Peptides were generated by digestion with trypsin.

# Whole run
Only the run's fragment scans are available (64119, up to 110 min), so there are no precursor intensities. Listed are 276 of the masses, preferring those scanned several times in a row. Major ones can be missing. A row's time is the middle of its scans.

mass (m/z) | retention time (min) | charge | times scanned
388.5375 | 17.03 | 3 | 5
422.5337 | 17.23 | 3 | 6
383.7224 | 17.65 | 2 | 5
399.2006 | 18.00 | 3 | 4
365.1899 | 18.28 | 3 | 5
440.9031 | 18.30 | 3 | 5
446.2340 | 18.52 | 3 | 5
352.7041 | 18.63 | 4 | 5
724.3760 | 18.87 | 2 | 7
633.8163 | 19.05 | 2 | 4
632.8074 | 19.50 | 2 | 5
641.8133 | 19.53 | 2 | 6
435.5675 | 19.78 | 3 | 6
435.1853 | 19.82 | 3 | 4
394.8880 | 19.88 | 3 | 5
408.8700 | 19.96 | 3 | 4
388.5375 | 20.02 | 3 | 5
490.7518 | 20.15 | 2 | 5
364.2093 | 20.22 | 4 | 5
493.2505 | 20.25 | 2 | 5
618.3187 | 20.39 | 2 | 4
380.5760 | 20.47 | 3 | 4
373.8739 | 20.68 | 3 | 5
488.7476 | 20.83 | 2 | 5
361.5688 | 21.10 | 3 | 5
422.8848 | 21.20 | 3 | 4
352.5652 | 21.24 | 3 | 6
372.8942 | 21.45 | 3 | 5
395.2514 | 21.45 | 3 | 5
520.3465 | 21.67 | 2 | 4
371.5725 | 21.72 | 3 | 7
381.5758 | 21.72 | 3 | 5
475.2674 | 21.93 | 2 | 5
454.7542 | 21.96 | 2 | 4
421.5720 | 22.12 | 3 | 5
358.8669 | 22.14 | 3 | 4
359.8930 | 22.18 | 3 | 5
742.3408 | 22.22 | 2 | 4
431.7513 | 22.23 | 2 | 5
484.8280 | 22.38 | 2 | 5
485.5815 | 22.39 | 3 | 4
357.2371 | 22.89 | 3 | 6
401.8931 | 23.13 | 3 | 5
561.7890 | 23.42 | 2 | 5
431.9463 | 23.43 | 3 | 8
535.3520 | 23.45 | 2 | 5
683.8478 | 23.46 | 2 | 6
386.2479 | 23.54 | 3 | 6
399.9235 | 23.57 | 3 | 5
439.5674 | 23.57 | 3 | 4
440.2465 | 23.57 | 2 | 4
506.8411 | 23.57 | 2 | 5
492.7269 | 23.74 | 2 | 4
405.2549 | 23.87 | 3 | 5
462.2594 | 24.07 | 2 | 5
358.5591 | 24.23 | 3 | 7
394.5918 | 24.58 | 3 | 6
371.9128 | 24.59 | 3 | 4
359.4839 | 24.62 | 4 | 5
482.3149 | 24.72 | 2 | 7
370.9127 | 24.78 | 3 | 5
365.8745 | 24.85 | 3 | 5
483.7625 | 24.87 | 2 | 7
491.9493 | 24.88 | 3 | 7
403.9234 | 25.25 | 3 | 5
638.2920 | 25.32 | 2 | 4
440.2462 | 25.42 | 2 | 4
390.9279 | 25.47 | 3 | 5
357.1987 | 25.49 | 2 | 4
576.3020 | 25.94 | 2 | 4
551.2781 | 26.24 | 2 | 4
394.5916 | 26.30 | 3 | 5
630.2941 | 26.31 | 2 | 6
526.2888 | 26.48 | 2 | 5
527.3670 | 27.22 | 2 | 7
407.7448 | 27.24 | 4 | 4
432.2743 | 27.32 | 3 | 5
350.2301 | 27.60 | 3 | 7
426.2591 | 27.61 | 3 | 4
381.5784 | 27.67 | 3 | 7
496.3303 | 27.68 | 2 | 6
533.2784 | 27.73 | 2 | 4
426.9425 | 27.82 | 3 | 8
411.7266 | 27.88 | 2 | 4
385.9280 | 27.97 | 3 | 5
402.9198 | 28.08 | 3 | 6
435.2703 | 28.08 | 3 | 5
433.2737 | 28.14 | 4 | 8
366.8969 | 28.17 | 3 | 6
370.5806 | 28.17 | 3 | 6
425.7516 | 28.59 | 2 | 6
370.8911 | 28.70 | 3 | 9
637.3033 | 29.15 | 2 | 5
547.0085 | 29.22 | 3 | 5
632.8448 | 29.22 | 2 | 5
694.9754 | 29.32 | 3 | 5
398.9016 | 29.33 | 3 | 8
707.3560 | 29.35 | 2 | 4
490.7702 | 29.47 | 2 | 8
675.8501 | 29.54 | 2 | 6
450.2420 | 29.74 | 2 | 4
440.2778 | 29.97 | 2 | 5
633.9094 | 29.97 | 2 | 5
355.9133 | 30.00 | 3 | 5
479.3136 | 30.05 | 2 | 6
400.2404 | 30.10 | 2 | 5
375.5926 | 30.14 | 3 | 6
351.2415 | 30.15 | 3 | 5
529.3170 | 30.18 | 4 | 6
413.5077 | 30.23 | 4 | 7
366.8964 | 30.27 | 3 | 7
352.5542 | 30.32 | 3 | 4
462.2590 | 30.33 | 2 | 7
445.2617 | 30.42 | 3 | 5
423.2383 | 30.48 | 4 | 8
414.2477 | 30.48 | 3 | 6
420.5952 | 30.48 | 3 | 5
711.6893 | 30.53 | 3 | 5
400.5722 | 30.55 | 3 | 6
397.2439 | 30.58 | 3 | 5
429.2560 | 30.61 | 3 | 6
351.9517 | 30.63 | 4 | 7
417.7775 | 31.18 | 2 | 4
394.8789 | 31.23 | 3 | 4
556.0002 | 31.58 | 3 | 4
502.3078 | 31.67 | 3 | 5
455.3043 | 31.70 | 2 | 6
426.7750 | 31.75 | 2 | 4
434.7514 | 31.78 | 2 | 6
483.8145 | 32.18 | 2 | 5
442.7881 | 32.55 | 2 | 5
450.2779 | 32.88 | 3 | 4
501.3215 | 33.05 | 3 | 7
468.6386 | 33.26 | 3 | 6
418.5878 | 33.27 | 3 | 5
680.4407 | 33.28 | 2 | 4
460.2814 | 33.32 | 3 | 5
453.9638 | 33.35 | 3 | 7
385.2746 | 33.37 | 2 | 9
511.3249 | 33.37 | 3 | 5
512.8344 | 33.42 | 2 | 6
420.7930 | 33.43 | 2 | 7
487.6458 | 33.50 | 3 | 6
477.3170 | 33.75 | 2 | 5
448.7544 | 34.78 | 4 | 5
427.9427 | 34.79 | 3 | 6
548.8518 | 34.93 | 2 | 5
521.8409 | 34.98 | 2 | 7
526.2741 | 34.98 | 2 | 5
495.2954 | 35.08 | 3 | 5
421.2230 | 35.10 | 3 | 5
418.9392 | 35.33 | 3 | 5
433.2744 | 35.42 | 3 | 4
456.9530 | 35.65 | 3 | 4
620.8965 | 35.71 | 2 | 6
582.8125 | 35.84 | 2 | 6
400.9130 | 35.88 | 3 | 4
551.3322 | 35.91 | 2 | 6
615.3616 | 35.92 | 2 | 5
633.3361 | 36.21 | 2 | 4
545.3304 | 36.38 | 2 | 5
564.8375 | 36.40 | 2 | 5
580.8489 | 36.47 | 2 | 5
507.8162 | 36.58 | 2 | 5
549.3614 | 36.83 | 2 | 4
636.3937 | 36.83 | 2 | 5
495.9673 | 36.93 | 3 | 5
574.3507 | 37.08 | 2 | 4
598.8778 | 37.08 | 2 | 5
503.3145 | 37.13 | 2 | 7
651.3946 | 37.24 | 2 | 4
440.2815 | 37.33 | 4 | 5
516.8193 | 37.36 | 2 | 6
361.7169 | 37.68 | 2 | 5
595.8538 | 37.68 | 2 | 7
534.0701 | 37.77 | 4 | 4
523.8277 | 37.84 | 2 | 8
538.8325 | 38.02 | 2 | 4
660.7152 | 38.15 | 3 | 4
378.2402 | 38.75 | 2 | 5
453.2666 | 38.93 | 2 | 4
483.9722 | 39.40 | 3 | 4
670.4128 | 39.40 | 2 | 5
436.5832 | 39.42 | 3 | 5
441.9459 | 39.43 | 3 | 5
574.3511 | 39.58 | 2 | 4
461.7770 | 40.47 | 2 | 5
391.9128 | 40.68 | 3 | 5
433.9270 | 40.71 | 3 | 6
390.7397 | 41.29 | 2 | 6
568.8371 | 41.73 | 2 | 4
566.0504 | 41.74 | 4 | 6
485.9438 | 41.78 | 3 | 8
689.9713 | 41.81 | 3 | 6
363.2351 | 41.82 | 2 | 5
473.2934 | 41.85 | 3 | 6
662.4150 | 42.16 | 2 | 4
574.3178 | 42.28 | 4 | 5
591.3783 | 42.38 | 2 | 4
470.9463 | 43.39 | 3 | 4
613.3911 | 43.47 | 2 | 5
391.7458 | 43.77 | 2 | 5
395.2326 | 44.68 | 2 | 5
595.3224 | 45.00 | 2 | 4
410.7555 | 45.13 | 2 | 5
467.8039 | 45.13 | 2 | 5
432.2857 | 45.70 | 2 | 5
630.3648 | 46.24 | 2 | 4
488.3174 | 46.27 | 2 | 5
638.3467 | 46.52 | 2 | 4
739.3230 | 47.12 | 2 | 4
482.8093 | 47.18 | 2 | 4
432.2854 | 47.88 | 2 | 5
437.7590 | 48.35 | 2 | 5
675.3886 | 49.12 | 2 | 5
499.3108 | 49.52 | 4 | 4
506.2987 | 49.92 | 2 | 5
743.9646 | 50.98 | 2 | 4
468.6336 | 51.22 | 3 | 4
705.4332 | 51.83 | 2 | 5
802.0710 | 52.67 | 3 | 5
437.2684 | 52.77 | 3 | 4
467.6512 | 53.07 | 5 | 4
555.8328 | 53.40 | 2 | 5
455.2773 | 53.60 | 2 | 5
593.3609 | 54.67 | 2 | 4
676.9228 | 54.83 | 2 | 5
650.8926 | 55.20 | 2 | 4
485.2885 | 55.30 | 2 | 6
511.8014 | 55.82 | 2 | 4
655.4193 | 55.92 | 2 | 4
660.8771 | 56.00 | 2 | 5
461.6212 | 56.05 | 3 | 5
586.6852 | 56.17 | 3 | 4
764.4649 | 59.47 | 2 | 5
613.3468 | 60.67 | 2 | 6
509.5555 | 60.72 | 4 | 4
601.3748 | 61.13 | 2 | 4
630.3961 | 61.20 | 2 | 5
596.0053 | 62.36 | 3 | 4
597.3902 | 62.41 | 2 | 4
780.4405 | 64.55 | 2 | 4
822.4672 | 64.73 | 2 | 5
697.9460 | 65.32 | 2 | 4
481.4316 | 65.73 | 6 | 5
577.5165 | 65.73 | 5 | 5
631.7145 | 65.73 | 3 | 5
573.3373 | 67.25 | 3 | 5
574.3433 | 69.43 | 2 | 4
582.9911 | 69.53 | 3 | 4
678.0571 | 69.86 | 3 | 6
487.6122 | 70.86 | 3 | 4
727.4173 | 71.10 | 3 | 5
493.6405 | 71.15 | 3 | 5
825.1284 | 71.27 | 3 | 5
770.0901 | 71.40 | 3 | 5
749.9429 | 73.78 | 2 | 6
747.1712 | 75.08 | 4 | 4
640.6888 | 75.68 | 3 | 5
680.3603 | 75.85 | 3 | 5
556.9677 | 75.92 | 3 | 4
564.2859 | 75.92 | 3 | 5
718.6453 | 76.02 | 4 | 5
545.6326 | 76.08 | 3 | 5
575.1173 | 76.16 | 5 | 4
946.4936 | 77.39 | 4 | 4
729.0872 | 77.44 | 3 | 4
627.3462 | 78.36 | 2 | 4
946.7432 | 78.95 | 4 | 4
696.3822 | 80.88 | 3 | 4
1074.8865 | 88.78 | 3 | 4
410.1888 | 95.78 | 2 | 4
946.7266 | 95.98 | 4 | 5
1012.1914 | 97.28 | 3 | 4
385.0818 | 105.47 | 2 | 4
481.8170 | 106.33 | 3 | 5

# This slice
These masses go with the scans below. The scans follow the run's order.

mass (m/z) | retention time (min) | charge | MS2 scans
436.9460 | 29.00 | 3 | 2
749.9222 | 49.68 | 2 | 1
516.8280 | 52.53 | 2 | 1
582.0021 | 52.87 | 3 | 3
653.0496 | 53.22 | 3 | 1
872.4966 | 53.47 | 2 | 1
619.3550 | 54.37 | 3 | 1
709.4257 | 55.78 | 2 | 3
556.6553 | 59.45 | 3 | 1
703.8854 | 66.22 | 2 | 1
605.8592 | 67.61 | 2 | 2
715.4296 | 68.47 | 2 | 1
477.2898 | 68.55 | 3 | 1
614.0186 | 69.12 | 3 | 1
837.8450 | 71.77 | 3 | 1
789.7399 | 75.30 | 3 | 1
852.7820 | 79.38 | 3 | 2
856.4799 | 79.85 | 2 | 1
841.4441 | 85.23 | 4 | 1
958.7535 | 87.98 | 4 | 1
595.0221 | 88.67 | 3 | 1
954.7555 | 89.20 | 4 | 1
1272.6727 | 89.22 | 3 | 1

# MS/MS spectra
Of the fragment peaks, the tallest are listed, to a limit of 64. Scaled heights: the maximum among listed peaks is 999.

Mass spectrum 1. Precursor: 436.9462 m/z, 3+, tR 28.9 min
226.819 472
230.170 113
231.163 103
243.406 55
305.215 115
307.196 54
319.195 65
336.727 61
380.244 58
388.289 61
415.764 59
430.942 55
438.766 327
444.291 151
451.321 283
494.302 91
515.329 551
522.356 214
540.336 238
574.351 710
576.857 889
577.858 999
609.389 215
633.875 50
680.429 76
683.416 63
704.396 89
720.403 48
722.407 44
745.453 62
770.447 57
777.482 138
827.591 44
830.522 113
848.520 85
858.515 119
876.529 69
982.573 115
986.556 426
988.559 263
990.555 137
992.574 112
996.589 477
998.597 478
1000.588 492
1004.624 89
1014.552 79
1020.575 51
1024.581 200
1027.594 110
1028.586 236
What each peak is: 231.163 [b_1++] | 305.215 [cleaved tag] | 430.942 [prec-H2O+++] | 451.321 [y_1] | 515.329 [b_2-NH3] | 522.356 [y_2] | 609.389 [y_3] | 680.429 [y_4] | 683.416 [b_4-NH3] | 770.447 [b_5-NH3] | 777.482 [y_5] | 830.522 [a_6] | 848.520 [y_6] | 858.515 [b_6]
Candidate: (tmtpro)-RAPASAK(tmtpro) - 99%

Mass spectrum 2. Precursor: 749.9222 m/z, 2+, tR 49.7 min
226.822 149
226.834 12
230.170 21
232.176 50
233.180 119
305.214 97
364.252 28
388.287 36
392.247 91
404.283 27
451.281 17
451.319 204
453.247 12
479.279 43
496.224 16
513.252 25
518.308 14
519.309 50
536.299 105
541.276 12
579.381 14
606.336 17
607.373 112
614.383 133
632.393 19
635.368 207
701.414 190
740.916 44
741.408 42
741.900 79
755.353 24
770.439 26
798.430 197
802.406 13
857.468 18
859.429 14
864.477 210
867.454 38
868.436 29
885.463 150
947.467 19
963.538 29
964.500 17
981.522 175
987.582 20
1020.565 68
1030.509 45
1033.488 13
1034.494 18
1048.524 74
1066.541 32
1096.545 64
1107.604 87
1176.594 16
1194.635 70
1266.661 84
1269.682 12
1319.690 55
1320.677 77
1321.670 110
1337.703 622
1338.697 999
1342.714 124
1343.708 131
What each peak is: 305.214 [cleaved tag] | 364.252 [a_1] | 392.247 [b_1] | 451.281 [a_2] | 451.319 [y_1] | 479.279 [b_2] | 536.299 [b_3] | 607.373 [a_4] | 614.383 [y_2] | 635.368 [b_4] | 701.414 [y_3] | 740.916 [prec-H2O++] | 741.408 [prec-NH3++] | 770.439 [a_5] | 798.430 [b_5] | 857.468 [a_6] | 864.477 [y_4] | 867.454 [b_6-H2O] | 885.463 [b_6] | 963.538 [y_5] | 1020.565 [y_6] | 1030.509 [b_7-H2O] | 1048.524 [b_7] | 1107.604 [y_7]
Candidate: (tmtpro)-SSGVYSYK(tmtpro) - 99%
Another precursor seems to contribute: (tmtpro)-VDLLNQHSNR (2+), giving 513.252 [y_4] | 519.309 [b_2] | 632.393 [b_3] | 755.353 [y_6] | 868.436 [y_7] | 981.522 [y_8] | 987.582 [b_6] | 1096.545 [y_9]

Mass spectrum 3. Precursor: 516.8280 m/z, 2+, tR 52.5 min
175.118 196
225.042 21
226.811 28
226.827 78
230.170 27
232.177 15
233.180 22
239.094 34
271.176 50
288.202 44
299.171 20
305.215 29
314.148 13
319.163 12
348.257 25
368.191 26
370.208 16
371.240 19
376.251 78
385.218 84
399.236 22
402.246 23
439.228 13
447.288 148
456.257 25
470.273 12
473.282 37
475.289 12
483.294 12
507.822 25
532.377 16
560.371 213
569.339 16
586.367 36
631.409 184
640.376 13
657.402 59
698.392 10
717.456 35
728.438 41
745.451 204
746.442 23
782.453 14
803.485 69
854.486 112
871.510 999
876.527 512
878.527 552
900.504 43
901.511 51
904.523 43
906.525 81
What each peak is: 175.118 [y_1] | 271.176 [y_2-NH3] | 288.202 [y_2] | 299.171 [int(LAN)] | 305.215 [cleaved tag] | 348.257 [a_1] | 370.208 [int(ALAN)] | 376.251 [b_1] | 385.218 [y_3-NH3] | 402.246 [y_3] | 447.288 [b_2] | 456.257 [y_4-NH3] | 473.282 [y_4] | 507.822 [prec-H2O++] | 532.377 [a_3] | 560.371 [b_3] | 569.339 [y_5-NH3] | 586.367 [y_5] | 631.409 [b_4] | 640.376 [y_6-NH3] | 657.402 [y_6] | 717.456 [a_5] | 745.451 [b_5]
Candidate: (tmtpro)-AALANLR - 99%

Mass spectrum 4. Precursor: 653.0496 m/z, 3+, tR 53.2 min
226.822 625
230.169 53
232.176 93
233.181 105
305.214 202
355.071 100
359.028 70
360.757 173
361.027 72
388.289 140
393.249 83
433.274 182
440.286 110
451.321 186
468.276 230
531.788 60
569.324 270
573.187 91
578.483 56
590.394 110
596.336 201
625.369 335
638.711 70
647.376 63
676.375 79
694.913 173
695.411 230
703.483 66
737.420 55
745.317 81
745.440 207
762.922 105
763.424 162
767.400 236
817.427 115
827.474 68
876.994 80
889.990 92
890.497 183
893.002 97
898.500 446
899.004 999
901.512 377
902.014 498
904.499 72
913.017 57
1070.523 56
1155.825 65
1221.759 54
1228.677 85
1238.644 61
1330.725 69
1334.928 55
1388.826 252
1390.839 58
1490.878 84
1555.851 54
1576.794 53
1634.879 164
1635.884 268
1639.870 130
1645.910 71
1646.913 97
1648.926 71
What each peak is: 305.214 [cleaved tag] | 360.757 [y_3++] | 440.286 [a_1] | 451.321 [y_1] | 468.276 [b_1] | 569.324 [b_2] | 590.394 [y_2-NH3] | 647.376 [prec-NH3+++] | 694.913 [y_10++] | 695.411 [y_10++ 13C] | 703.483 [y_3-NH3] | 737.420 [b_4] | 745.440 [y_11++] | 1388.826 [y_10]
Candidate: (tmtpro)-YTPANGTVELRK(tmtpro) - 65% / anything else - 35%

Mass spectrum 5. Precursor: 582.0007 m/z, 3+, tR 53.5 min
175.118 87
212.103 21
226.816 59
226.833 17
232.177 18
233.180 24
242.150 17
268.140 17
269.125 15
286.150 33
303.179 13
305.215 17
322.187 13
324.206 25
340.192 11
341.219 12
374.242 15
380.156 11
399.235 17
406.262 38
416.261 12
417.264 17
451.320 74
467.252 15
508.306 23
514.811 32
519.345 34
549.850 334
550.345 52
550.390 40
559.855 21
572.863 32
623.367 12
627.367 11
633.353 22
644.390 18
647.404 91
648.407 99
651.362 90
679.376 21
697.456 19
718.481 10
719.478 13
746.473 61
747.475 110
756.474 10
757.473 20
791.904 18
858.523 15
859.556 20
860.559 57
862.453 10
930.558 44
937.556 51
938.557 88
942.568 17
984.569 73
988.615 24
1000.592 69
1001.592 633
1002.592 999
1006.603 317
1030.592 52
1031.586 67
What each peak is: 305.215 [cleaved tag] | 451.320 [y_1] | 550.390 [y_2] | 623.367 [a_4] | 633.353 [b_4-H2O] | 651.362 [b_4] | 697.456 [y_3] | 862.453 [b_6]
Candidate: (tmtpro)-GTSTPNANFVK(tmtpro) - 90%
Another precursor seems to contribute: (tmtpro)-TIQVLQR (2+), giving 175.118 [y_1] | 303.179 [y_2] | 416.261 [y_3] | 519.345 [b_2] | 647.404 [b_3] | 746.473 [b_4] | 756.474 [y_6] | 859.556 [b_5]

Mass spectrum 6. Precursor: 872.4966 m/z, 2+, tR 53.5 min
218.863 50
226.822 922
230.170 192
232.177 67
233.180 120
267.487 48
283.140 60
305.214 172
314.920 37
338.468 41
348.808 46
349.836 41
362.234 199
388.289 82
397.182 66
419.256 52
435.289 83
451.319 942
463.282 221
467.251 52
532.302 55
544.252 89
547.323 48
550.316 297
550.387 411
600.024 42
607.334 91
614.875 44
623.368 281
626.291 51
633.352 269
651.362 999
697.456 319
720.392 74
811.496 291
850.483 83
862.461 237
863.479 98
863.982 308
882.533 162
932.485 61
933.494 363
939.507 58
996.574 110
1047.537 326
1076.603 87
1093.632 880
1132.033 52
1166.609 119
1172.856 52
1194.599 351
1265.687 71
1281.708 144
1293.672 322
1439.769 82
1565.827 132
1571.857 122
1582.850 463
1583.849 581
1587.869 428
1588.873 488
The same neutral mass as scan 5, in a different charge state and at about the same time. Shared peaks include scan 5's b_4, b_6, y_1, y_2 and y_3.
What each peak is: 283.140 [int(PNA)] | 305.214 [cleaved tag] | 362.234 [b_1] | 397.182 [int(PNAN)] | 435.289 [a_2] | 451.319 [y_1] | 463.282 [b_2] | 532.302 [b_3-H2O] | 544.252 [int(PNANF)] | 547.323 [y_7++] | 550.316 [b_3] | 550.387 [y_2] | 623.368 [a_4] | 633.352 [b_4-H2O] | 651.362 [b_4] | 697.456 [y_3] | 811.496 [y_4] | 862.461 [b_6] | 863.982 [prec-NH3++] | 882.533 [y_5] | 933.494 [b_7] | 996.574 [y_6] | 1047.537 [b_8] | 1076.603 [y_7-NH3] | 1093.632 [y_7] | 1166.609 [a_9] | 1194.599 [b_9] | 1281.708 [y_9] | 1293.672 [b_10]
Candidate: (tmtpro)-GTSTPNANFVK(tmtpro) - 99%

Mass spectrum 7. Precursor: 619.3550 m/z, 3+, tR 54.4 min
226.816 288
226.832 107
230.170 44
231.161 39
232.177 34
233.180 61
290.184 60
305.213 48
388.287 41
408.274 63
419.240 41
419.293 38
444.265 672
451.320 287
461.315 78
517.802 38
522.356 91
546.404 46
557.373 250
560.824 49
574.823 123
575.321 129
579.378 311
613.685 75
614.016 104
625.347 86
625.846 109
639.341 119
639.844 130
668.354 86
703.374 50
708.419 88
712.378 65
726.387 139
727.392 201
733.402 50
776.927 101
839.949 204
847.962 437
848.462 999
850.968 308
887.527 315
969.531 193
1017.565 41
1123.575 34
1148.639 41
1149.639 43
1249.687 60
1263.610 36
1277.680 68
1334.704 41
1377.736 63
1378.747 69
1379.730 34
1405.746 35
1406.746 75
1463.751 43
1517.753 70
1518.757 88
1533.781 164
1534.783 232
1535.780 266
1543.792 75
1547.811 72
What each peak is: 231.161 [b_1++] | 305.213 [cleaved tag] | 444.265 [b_5++] | 451.320 [y_1] | 461.315 [b_1] | 517.802 [b_6++] | 522.356 [y_2] | 546.404 [a_2] | 557.373 [b_2-NH3] | 574.823 [b_7++] | 575.321 [b_7++ 13C] | 579.378 [y_3] | 613.685 [prec-NH3+++] | 614.016 [prec-NH3+++ 13C] | 639.341 [b_8++] | 639.844 [b_8++ 13C] | 703.374 [b_10++] | 708.419 [y_4] | 887.527 [b_5] | 969.531 [y_6] | 1017.565 [b_6-NH3] | 1148.639 [b_7] | 1149.639 [b_7 13C] | 1249.687 [a_8] | 1277.680 [b_8] | 1334.704 [b_9] | 1377.736 [y_10-H2O] | 1378.747 [y_10-H2O 13C] | 1405.746 [b_10]
Candidate: (tmtpro)-RLPTDFNEGAK(tmtpro) - 99%

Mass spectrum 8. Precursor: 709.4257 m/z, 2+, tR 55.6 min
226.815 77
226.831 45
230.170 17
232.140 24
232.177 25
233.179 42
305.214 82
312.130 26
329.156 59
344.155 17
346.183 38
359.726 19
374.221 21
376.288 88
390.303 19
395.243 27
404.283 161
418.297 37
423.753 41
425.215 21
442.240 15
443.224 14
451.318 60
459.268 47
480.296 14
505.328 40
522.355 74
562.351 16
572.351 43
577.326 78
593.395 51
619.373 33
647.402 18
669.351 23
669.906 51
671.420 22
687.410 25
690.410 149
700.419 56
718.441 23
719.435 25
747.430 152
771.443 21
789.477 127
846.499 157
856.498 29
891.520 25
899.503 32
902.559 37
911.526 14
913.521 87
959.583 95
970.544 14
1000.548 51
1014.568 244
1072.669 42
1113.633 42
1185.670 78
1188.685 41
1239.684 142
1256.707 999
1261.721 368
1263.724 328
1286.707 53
What each peak is: 232.140 [y_2] | 305.214 [cleaved tag] | 329.156 [y_3-NH3] | 344.155 [int(TGGQ)] | 346.183 [y_3] | 376.288 [a_1] | 404.283 [b_1] | 442.240 [y_4-NH3] | 459.268 [y_4] | 505.328 [b_2] | 562.351 [b_3] | 572.351 [y_5] | 619.373 [b_4] | 671.420 [y_6] | 700.419 [prec-H2O++] | 719.435 [a_5] | 747.430 [b_5] | 846.499 [b_6] | 856.498 [y_8] | 913.521 [y_9] | 959.583 [b_7] | 1014.568 [y_10] | 1072.669 [b_8]
Candidate: (tmtpro)-VTGGQVLLNGR - 99%

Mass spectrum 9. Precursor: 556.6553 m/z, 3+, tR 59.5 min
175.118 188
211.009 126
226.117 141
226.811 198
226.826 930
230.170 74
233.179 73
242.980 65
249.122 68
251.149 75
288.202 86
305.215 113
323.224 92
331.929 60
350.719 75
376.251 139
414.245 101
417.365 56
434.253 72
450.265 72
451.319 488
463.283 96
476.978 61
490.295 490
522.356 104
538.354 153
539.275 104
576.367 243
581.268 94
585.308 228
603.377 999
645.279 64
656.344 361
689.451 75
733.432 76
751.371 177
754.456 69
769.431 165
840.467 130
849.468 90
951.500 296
What each peak is: 175.118 [y_1] | 226.117 [int(PQ)] | 305.215 [cleaved tag] | 376.251 [b_1] | 414.245 [y_4] | 490.295 [b_2] | 585.308 [y_6] | 603.377 [b_3] | 656.344 [y_7] | 769.431 [y_8] | 840.467 [y_9] | 951.500 [y_10-NH3]
Candidate: (tmtpro)-ANLPQALAGNPAAR - 99%

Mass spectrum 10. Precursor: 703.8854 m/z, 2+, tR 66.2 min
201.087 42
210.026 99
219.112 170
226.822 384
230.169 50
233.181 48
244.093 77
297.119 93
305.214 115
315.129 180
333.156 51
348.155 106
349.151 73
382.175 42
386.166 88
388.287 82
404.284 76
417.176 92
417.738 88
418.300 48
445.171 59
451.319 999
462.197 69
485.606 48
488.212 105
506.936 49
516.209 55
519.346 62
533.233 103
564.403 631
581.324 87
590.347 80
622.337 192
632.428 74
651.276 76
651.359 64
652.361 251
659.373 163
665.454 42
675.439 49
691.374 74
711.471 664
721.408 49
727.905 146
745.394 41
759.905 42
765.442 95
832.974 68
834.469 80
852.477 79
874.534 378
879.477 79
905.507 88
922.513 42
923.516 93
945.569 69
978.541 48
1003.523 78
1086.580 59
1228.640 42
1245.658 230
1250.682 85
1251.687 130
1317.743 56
What each peak is: 201.087 [int(AE)] | 219.112 [b_2] | 244.093 [int(EN)] | 297.119 [int(AEN-H2O)] | 305.214 [cleaved tag] | 315.129 [int(AEN)] | 348.155 [b_3] | 349.151 [int(NAY)] | 382.175 [int(AYF)] | 386.166 [int(AENA)] | 445.171 [b_4-NH3] | 451.319 [y_1] | 462.197 [b_4] | 516.209 [b_5-NH3] | 533.233 [b_5] | 564.403 [y_2] | 711.471 [y_3] | 874.534 [y_4] | 945.569 [y_5]
Candidate: FAENAYFIK(tmtpro) - 99%

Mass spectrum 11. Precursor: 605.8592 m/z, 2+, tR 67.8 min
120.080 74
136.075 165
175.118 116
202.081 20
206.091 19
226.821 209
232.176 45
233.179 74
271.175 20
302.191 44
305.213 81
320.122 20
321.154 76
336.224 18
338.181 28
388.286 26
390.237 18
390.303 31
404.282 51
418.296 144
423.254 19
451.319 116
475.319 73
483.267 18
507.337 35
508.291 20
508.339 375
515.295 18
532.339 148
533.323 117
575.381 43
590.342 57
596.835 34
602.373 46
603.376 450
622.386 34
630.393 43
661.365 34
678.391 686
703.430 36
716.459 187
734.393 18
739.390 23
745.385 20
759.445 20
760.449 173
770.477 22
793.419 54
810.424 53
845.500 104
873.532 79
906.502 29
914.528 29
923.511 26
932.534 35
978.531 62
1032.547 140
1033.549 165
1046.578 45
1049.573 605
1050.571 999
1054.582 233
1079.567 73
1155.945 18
What each peak is: 136.075 [Y immonium] | 175.118 [y_1] | 305.213 [cleaved tag] | 321.154 [y_2-NH3] | 338.181 [y_2] | 390.303 [a_1] | 418.296 [b_1] | 508.291 [y_4] | 533.323 [b_2] | 590.342 [b_3] | 661.365 [y_6-NH3] | 678.391 [y_6] | 703.430 [b_4] | 760.449 [b_5] | 793.419 [y_7] | 873.532 [b_6]
Candidate: (tmtpro)-IDGIGLYR - 99%
Another precursor seems to contribute: (tmtpro)-FEGTALLR (2+), giving 630.393 [y_6] | 739.390 [b_4] | 810.424 [b_5] | 923.511 [b_6]

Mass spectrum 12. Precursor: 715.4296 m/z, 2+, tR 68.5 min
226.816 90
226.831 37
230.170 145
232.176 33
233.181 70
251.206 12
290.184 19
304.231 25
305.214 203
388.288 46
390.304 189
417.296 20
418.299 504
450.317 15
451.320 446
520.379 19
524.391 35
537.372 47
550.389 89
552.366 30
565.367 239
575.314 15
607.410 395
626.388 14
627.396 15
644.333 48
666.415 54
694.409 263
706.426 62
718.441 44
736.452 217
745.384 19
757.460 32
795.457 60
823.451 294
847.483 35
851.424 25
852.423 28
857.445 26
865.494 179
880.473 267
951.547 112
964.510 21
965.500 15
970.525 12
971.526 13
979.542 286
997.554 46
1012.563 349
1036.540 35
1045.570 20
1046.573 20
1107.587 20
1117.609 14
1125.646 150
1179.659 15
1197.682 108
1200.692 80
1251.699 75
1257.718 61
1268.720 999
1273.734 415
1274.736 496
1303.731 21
What each peak is: 305.214 [cleaved tag] | 390.304 [a_1] | 418.299 [b_1] | 451.320 [y_1] | 537.372 [a_2] | 550.389 [y_2] | 565.367 [b_2] | 607.410 [y_3] | 666.415 [a_3] | 694.409 [b_3] | 706.426 [prec-H2O++] | 718.441 [y_4-H2O] | 736.452 [y_4] | 795.457 [a_4] | 823.451 [b_4] | 847.483 [y_5-H2O] | 865.494 [y_5] | 880.473 [b_5] | 951.547 [a_6] | 979.542 [b_6] | 1012.563 [y_6]
Candidate: (tmtpro)-LFEEGVK(tmtpro) - 99%

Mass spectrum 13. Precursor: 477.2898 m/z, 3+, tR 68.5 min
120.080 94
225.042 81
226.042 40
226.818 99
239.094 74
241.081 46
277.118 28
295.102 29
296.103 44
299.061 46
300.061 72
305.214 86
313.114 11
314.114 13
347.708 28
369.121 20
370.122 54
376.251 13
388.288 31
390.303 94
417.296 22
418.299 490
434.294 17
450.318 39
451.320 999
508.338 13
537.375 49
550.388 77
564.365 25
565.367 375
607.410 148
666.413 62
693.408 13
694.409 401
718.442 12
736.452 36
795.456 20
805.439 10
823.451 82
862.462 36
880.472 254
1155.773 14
Same neutral mass as scan 12, at another charge and at about the same time. Shared peaks include scan 12's b_2, b_3, b_4, b_5, y_1, y_2, y_3 and y_4.
What each peak is: 120.080 [F immonium] | 277.118 [int(FE)] | 305.214 [cleaved tag] | 390.303 [a_1] | 418.299 [b_1] | 434.294 [y_1-NH3] | 451.320 [y_1] | 537.375 [a_2] | 550.388 [y_2] | 565.367 [b_2] | 607.410 [y_3] | 666.413 [a_3] | 694.409 [b_3] | 718.442 [y_4-H2O] | 736.452 [y_4] | 795.456 [a_4] | 805.439 [b_4-H2O] | 823.451 [b_4] | 862.462 [b_5-H2O] | 880.472 [b_5]
Candidate: (tmtpro)-LFEEGVK(tmtpro) - 99%

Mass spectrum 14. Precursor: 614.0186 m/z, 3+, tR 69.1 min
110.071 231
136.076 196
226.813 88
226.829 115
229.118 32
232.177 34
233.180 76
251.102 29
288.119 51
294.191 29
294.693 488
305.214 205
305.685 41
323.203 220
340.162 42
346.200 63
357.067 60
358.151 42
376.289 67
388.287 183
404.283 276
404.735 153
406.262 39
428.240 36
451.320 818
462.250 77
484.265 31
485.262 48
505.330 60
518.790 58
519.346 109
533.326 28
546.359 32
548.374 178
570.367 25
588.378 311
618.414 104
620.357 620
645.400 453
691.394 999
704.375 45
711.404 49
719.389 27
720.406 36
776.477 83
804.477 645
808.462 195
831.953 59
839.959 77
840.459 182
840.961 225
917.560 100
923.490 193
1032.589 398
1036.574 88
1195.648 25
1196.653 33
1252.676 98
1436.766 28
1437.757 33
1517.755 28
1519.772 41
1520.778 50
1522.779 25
What each peak is: 110.071 [H immonium] | 136.076 [Y immonium] | 229.118 [int(LD)] | 288.119 [int(TDA)] | 294.693 [y_2++] | 305.214 [cleaved tag] | 323.203 [y_3++] | 358.151 [int(YGH)] | 376.289 [a_1] | 404.283 [b_1] | 404.735 [y_4++] | 451.320 [y_1] | 462.250 [y_5++] | 505.330 [b_2] | 518.790 [y_6++] | 570.367 [y_2-H2O] | 588.378 [y_2] | 620.357 [b_3] | 645.400 [y_3] | 691.394 [b_4] | 804.477 [b_5] | 808.462 [y_4] | 917.560 [b_6] | 923.490 [y_5] | 1032.589 [b_7] | 1036.574 [y_6] | 1195.648 [b_8] | 1196.653 [b_8 13C] | 1252.676 [b_9] | 1436.766 [y_10]
Candidate: (tmtpro)-VTDALLDYGHK(tmtpro) - 99%

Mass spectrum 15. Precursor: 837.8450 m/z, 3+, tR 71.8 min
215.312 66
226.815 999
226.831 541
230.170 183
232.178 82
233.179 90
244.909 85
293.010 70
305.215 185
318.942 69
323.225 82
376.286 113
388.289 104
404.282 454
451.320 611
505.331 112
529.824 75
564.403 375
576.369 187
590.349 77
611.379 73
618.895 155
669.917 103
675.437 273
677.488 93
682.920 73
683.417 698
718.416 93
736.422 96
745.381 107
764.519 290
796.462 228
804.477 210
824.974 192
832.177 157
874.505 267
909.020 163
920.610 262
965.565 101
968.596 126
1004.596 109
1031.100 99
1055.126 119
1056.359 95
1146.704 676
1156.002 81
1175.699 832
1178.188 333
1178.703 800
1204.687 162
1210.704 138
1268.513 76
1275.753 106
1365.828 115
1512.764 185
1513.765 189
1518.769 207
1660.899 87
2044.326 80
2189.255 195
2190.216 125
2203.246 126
What each peak is: 305.215 [cleaved tag] | 376.286 [a_1] | 404.282 [b_1] | 451.320 [y_1] | 505.331 [b_2] | 564.403 [y_2] | 576.369 [b_3] | 618.895 [b_6++] | 675.437 [b_4] | 677.488 [y_3] | 683.417 [b_7++] | 764.519 [y_4] | 796.462 [b_9++] | 804.477 [b_5] | 824.974 [b_10++] | 832.177 [prec-NH3+++] | 874.505 [b_11++] | 909.020 [b_12-H2O++] | 920.610 [y_6] | 965.565 [b_13-H2O++] | 968.596 [y_12++] | 1031.100 [b_14++] | 1146.704 [y_8] | 1275.753 [y_9] | 1365.828 [b_7]
Candidate: (tmtpro)-VTAVEK(tmtpro)EPEGVSLLK(tmtpro) - 99%

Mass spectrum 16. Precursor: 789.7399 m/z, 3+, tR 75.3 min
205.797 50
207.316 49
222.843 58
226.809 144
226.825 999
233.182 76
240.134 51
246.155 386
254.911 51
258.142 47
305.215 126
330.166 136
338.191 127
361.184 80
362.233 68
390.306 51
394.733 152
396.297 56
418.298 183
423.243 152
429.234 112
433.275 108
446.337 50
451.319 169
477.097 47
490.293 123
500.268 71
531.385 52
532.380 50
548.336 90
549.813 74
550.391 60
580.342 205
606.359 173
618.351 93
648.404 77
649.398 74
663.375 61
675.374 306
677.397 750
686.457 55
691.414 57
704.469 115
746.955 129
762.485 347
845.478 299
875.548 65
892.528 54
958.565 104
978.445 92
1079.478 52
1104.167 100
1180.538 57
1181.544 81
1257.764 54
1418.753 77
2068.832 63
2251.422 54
What each peak is: 240.134 [int(GIS-H2O)] | 246.155 [y_2] | 258.142 [int(GIS)] | 305.215 [cleaved tag] | 361.184 [y_3] | 362.233 [b_1] | 490.293 [b_2] | 618.351 [b_3] | 675.374 [b_4] | 845.478 [b_6] | 958.565 [b_7] | 978.445 [y_8] | 1180.538 [y_10] | 1181.544 [y_10 13C]
Candidate: (tmtpro)-GQQGIGISAATTWAQMTN(deam)AR - 98%

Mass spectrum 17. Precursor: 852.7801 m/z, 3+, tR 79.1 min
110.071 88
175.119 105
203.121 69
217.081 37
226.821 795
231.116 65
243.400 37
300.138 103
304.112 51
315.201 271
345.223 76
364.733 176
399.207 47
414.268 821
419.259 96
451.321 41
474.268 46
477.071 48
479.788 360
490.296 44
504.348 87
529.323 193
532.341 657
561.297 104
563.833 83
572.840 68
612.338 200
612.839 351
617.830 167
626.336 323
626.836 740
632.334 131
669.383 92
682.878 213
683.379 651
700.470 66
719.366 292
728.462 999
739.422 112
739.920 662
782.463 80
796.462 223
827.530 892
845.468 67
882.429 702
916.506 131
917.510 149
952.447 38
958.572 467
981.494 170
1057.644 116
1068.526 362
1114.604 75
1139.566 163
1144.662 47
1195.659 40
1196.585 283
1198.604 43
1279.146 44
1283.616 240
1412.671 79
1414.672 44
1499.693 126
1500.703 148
What each peak is: 175.119 [y_1] | 203.121 [int(VM-CO)] | 217.081 [int(SE)] | 231.116 [int(VM)] | 304.112 [int(SES)] | 345.223 [y_3] | 419.259 [b_1] | 474.268 [y_4] | 504.348 [a_2] | 532.341 [b_2] | 561.297 [y_5] | 632.334 [y_6] | 700.470 [a_4] | 719.366 [y_7] | 728.462 [b_4] | 827.530 [b_5] | 882.429 [y_8] | 958.572 [b_6] | 981.494 [y_9] | 1057.644 [b_7] | 1068.526 [y_10] | 1139.566 [y_11] | 1144.662 [b_8] | 1196.585 [y_12] | 1283.616 [y_13] | 1412.671 [y_14] | 1499.693 [y_15] | 1500.703 [y_15 13C]
Candidate: (tmtpro)-NIPVVMVSESGASVYSASEVAR - 99%

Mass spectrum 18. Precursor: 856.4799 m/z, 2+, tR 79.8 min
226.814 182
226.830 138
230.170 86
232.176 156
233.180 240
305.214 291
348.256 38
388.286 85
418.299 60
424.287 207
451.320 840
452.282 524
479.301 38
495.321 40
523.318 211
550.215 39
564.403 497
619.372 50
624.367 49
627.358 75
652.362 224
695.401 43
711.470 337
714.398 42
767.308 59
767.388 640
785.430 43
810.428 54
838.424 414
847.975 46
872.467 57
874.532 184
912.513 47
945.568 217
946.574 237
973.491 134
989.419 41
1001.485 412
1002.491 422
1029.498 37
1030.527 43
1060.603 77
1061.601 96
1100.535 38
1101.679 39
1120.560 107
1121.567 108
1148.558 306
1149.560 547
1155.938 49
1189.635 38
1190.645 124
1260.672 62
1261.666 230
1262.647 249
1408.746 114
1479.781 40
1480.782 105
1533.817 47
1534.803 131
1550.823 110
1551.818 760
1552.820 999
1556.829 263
Against scan 10, the neutral mass is about 305.19 Da heavier. Shared peaks include that scan's y_1, y_2, y_3, y_4 and y_5. Moved by the same mass: scan 10's b_4 to 767.388, b_5 to 838.424.
What each peak is: 305.214 [cleaved tag] | 424.287 [a_1] | 451.320 [y_1] | 452.282 [b_1] | 495.321 [a_2] | 523.318 [b_2] | 564.403 [y_2] | 624.367 [a_3] | 652.362 [b_3] | 711.470 [y_3] | 767.388 [b_4] | 810.428 [a_5] | 838.424 [b_5] | 847.975 [prec-NH3++] | 874.532 [y_4] | 945.568 [y_5] | 946.574 [y_5 13C] | 973.491 [a_6] | 1001.485 [b_6] | 1002.491 [b_6 13C] | 1060.603 [y_6] | 1061.601 [y_6 13C] | 1120.560 [a_7] | 1121.567 [a_7 13C] | 1148.558 [b_7] | 1189.635 [y_7] | 1260.672 [y_8]
Candidate: (tmtpro)-FAEN(deam)AYFIK(tmtpro) - 99%

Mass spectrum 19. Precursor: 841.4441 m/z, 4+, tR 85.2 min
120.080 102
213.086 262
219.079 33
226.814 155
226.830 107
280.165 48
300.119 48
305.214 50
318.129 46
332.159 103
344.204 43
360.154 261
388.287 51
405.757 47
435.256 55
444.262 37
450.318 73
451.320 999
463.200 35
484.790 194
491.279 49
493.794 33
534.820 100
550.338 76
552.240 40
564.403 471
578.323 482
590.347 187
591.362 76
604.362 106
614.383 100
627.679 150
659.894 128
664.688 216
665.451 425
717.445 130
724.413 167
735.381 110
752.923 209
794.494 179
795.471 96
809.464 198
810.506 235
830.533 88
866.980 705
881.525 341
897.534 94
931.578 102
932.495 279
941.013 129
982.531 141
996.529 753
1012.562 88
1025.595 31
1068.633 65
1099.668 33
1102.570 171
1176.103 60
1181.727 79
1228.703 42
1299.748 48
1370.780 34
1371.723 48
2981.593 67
What each peak is: 120.080 [F immonium] | 213.086 [int(PD)] | 219.079 [int(MS)] | 300.119 [int(SET-H2O)] | 305.214 [cleaved tag] | 318.129 [int(SET)] | 360.154 [int(PDF)] | 451.320 [y_1] | 491.279 [b_2] | 534.820 [b_7++] | 564.403 [y_2] | 578.323 [b_13+++] | 591.362 [b_8++] | 604.362 [b_3] | 659.894 [b_9++] | 664.688 [b_15+++] | 665.451 [y_3] | 717.445 [b_4] | 724.413 [b_10++] | 735.381 [b_17+++] | 752.923 [b_11++] | 794.494 [y_4] | 809.464 [b_12++] | 830.533 [b_5] | 866.980 [b_13++] | 881.525 [y_5] | 931.578 [b_6] | 932.495 [b_14++] | 996.529 [b_15++] | 1012.562 [y_6] | 1068.633 [b_7] | 1102.570 [b_17++] | 1176.103 [b_18++] | 1181.727 [b_8] | 1371.723 [y_9]
Candidate: (tmtpro)-GELLLTHLHEGIDMQPDFMSETLK(tmtpro) - 99%
Another precursor seems to contribute: (tmtpro)-DGIPLSVIEAAQQSPVYK(tmtpro) (3+), giving 590.347 [b_3] | 614.383 [y_2] | 810.506 [y_4] | 897.534 [y_5] | 1025.595 [y_6] | 1099.668 [b_8] | 1228.703 [b_9] | 1299.748 [b_10] | 1370.780 [b_11]

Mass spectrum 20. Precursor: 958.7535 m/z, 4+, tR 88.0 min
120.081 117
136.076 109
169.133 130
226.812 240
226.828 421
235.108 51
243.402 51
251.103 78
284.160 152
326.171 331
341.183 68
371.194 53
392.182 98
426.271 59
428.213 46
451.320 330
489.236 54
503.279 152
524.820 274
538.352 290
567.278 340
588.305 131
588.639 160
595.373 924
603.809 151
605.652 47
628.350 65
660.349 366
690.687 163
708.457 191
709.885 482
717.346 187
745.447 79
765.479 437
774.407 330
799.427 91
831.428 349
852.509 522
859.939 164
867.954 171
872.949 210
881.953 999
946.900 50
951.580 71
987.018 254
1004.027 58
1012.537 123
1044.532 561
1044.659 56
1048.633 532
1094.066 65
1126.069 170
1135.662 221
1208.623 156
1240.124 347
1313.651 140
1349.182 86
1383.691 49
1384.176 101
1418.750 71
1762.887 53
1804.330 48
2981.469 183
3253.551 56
What each peak is: 120.081 [F immonium] | 136.076 [Y immonium] | 284.160 [int(SPV)] | 326.171 [int(PID)] | 341.183 [int(PVSG)] | 371.194 [int(SPVS)] | 392.182 [int(IDY)] | 451.320 [y_1] | 489.236 [int(PIDY)] | 503.279 [b_2-CH4SO] | 524.820 [y_8++] | 538.352 [y_2] | 567.278 [b_2] | 595.373 [y_3] | 603.809 [b_8++] | 660.349 [b_9++] | 708.457 [y_4] | 709.885 [b_10++] | 717.346 [int(PIDYLD)] | 765.479 [y_5] | 774.407 [b_11++] | 831.428 [b_12++] | 852.509 [y_6] | 872.949 [b_13-H2O++] | 881.953 [b_13++] | 951.580 [y_7] | 987.018 [b_15++] | 1044.532 [b_16++] | 1048.633 [y_8] | 1126.069 [b_17++] | 1135.662 [y_9] | 1240.124 [b_19++] | 1313.651 [b_20++] | 1349.182 [b_21++] | 1383.691 [b_22-H2O++] | 1384.176 [b_22-NH3++] | 1418.750 [b_10] | 1762.887 [b_13]
Candidate: (tmtpro)-M(ox)DPARDTVLVENTPIDYLDFASPVSGLGSK(tmtpro) - 99%

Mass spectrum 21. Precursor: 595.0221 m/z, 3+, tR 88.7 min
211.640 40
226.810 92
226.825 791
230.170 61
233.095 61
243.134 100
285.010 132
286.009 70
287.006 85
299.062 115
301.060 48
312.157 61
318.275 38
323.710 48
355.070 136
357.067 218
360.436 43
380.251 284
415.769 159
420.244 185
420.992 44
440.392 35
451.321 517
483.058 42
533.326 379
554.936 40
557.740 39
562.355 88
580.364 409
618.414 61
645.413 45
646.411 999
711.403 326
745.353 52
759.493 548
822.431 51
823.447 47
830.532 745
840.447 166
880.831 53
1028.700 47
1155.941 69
What each peak is: 243.134 [int(IE)] | 420.244 [b_1] | 451.321 [y_1] | 533.326 [b_2] | 562.355 [y_2-H2O] | 580.364 [y_2] | 618.414 [a_3] | 646.411 [b_3] | 711.403 [y_3] | 759.493 [b_4] | 822.431 [y_4-H2O] | 830.532 [b_5] | 840.447 [y_4]
Candidate: (tmtpro)-DILLAIEMEK(tmtpro) - 99%

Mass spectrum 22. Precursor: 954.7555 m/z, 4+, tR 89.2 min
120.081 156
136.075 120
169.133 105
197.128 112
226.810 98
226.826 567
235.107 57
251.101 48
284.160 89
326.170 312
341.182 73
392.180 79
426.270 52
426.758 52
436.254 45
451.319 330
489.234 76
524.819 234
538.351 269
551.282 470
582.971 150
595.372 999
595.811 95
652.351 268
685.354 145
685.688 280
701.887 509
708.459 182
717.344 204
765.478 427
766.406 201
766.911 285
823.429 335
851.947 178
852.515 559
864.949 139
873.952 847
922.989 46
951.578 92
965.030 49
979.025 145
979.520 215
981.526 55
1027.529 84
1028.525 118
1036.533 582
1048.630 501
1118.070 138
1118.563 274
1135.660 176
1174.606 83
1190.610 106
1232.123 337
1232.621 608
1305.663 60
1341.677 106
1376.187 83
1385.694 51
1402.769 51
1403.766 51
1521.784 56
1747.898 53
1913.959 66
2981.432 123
Against scan 20, this peptide measures about 15.99 Da lighter. The peaks in common include that scan's y_3, y_4, y_5, y_6, y_7, y_8, y_8++ and y_9. Moved by the same mass, divided by the ion's charge: that scan's b_2 to 551.282, b_8++ to 595.811, b_9++ to 652.351, b_10 to 1402.769, b_10++ to 701.887.
What each peak is: 120.081 [F immonium] | 136.075 [Y immonium] | 169.133 [int(PV-CO)] | 197.128 [int(PV)] | 284.160 [int(SPV)] | 326.170 [int(PID)] | 341.182 [int(PVSG)] | 392.180 [int(IDY)] | 426.758 [y_6++] | 436.254 [b_1] | 451.319 [y_1] | 489.234 [int(PIDY)] | 524.819 [y_8++] | 538.351 [y_2] | 551.282 [b_2] | 595.372 [y_3] | 595.811 [b_8++] | 652.351 [b_9++] | 701.887 [b_10++] | 708.459 [y_4] | 717.344 [int(PIDYLD)] | 765.478 [y_5] | 766.406 [b_11++] | 766.911 [b_11++ 13C] | 823.429 [b_12++] | 852.515 [y_6] | 864.949 [b_13-H2O++] | 873.952 [b_13++] | 951.578 [y_7] | 979.025 [b_15++] | 979.520 [b_15++ 13C] | 1027.529 [b_16-H2O++] | 1036.533 [b_16++] | 1048.630 [y_8] | 1118.070 [b_17++] | 1118.563 [b_17++ 13C] | 1135.660 [y_9] | 1174.606 [b_18++] | 1190.610 [b_8] | 1232.123 [b_19++] | 1232.621 [b_19++ 13C] | 1305.663 [b_20++] | 1376.187 [b_22-NH3++] | 1402.769 [b_10] | 1403.766 [b_10 13C]
Candidate: (tmtpro)-MDPARDTVLVENTPIDYLDFASPVSGLGSK(tmtpro) - 99%

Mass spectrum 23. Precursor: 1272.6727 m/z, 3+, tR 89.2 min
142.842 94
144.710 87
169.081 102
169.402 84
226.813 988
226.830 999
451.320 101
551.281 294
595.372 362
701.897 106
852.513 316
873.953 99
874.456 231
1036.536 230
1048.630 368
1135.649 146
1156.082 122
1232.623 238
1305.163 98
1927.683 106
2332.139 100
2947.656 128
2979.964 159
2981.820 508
Same neutral mass as scan 22, at another charge and at about the same time. Recurring here: scan 22's b_2, b_13++, b_16++, y_1, y_3, y_6 and y_8.
What each peak is: 451.320 [y_1] | 551.281 [b_2] | 595.372 [y_3] | 852.513 [y_6] | 873.953 [b_13++] | 1036.536 [b_16++] | 1048.630 [y_8]
Candidate: (tmtpro)-MDPARDTVLVENTPIDYLDFASPVSGLGSK(tmtpro) - 90%

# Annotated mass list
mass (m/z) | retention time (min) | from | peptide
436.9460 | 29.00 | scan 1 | (tmtpro)-RAPASAK(tmtpro)
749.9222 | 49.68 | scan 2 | (tmtpro)-SSGVYSYK(tmtpro)
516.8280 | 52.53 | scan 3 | (tmtpro)-AALANLR
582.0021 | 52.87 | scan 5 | (tmtpro)-GTSTPNANFVK(tmtpro)
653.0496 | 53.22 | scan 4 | (tmtpro)-YTPANGTVELRK(tmtpro) (uncertain)
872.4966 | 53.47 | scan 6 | (tmtpro)-GTSTPNANFVK(tmtpro)
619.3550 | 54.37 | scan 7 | (tmtpro)-RLPTDFNEGAK(tmtpro)
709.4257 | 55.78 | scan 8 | (tmtpro)-VTGGQVLLNGR
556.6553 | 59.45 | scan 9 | (tmtpro)-ANLPQALAGNPAAR
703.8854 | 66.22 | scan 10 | FAENAYFIK(tmtpro)
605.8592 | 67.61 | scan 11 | (tmtpro)-IDGIGLYR
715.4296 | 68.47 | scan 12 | (tmtpro)-LFEEGVK(tmtpro)
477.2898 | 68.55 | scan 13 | (tmtpro)-LFEEGVK(tmtpro)
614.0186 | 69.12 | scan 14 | (tmtpro)-VTDALLDYGHK(tmtpro)
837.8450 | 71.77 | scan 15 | (tmtpro)-VTAVEK(tmtpro)EPEGVSLLK(tmtpro)
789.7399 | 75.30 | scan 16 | (tmtpro)-GQQGIGISAATTWAQMTN(deam)AR
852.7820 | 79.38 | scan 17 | (tmtpro)-NIPVVMVSESGASVYSASEVAR
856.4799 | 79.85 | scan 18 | (tmtpro)-FAEN(deam)AYFIK(tmtpro)
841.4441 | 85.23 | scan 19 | (tmtpro)-GELLLTHLHEGIDMQPDFMSETLK(tmtpro)
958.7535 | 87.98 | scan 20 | (tmtpro)-M(ox)DPARDTVLVENTPIDYLDFASPVSGLGSK(tmtpro)
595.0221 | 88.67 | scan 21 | (tmtpro)-DILLAIEMEK(tmtpro)
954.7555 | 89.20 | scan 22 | (tmtpro)-MDPARDTVLVENTPIDYLDFASPVSGLGSK(tmtpro)
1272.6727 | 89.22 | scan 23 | (tmtpro)-MDPARDTVLVENTPIDYLDFASPVSGLGSK(tmtpro)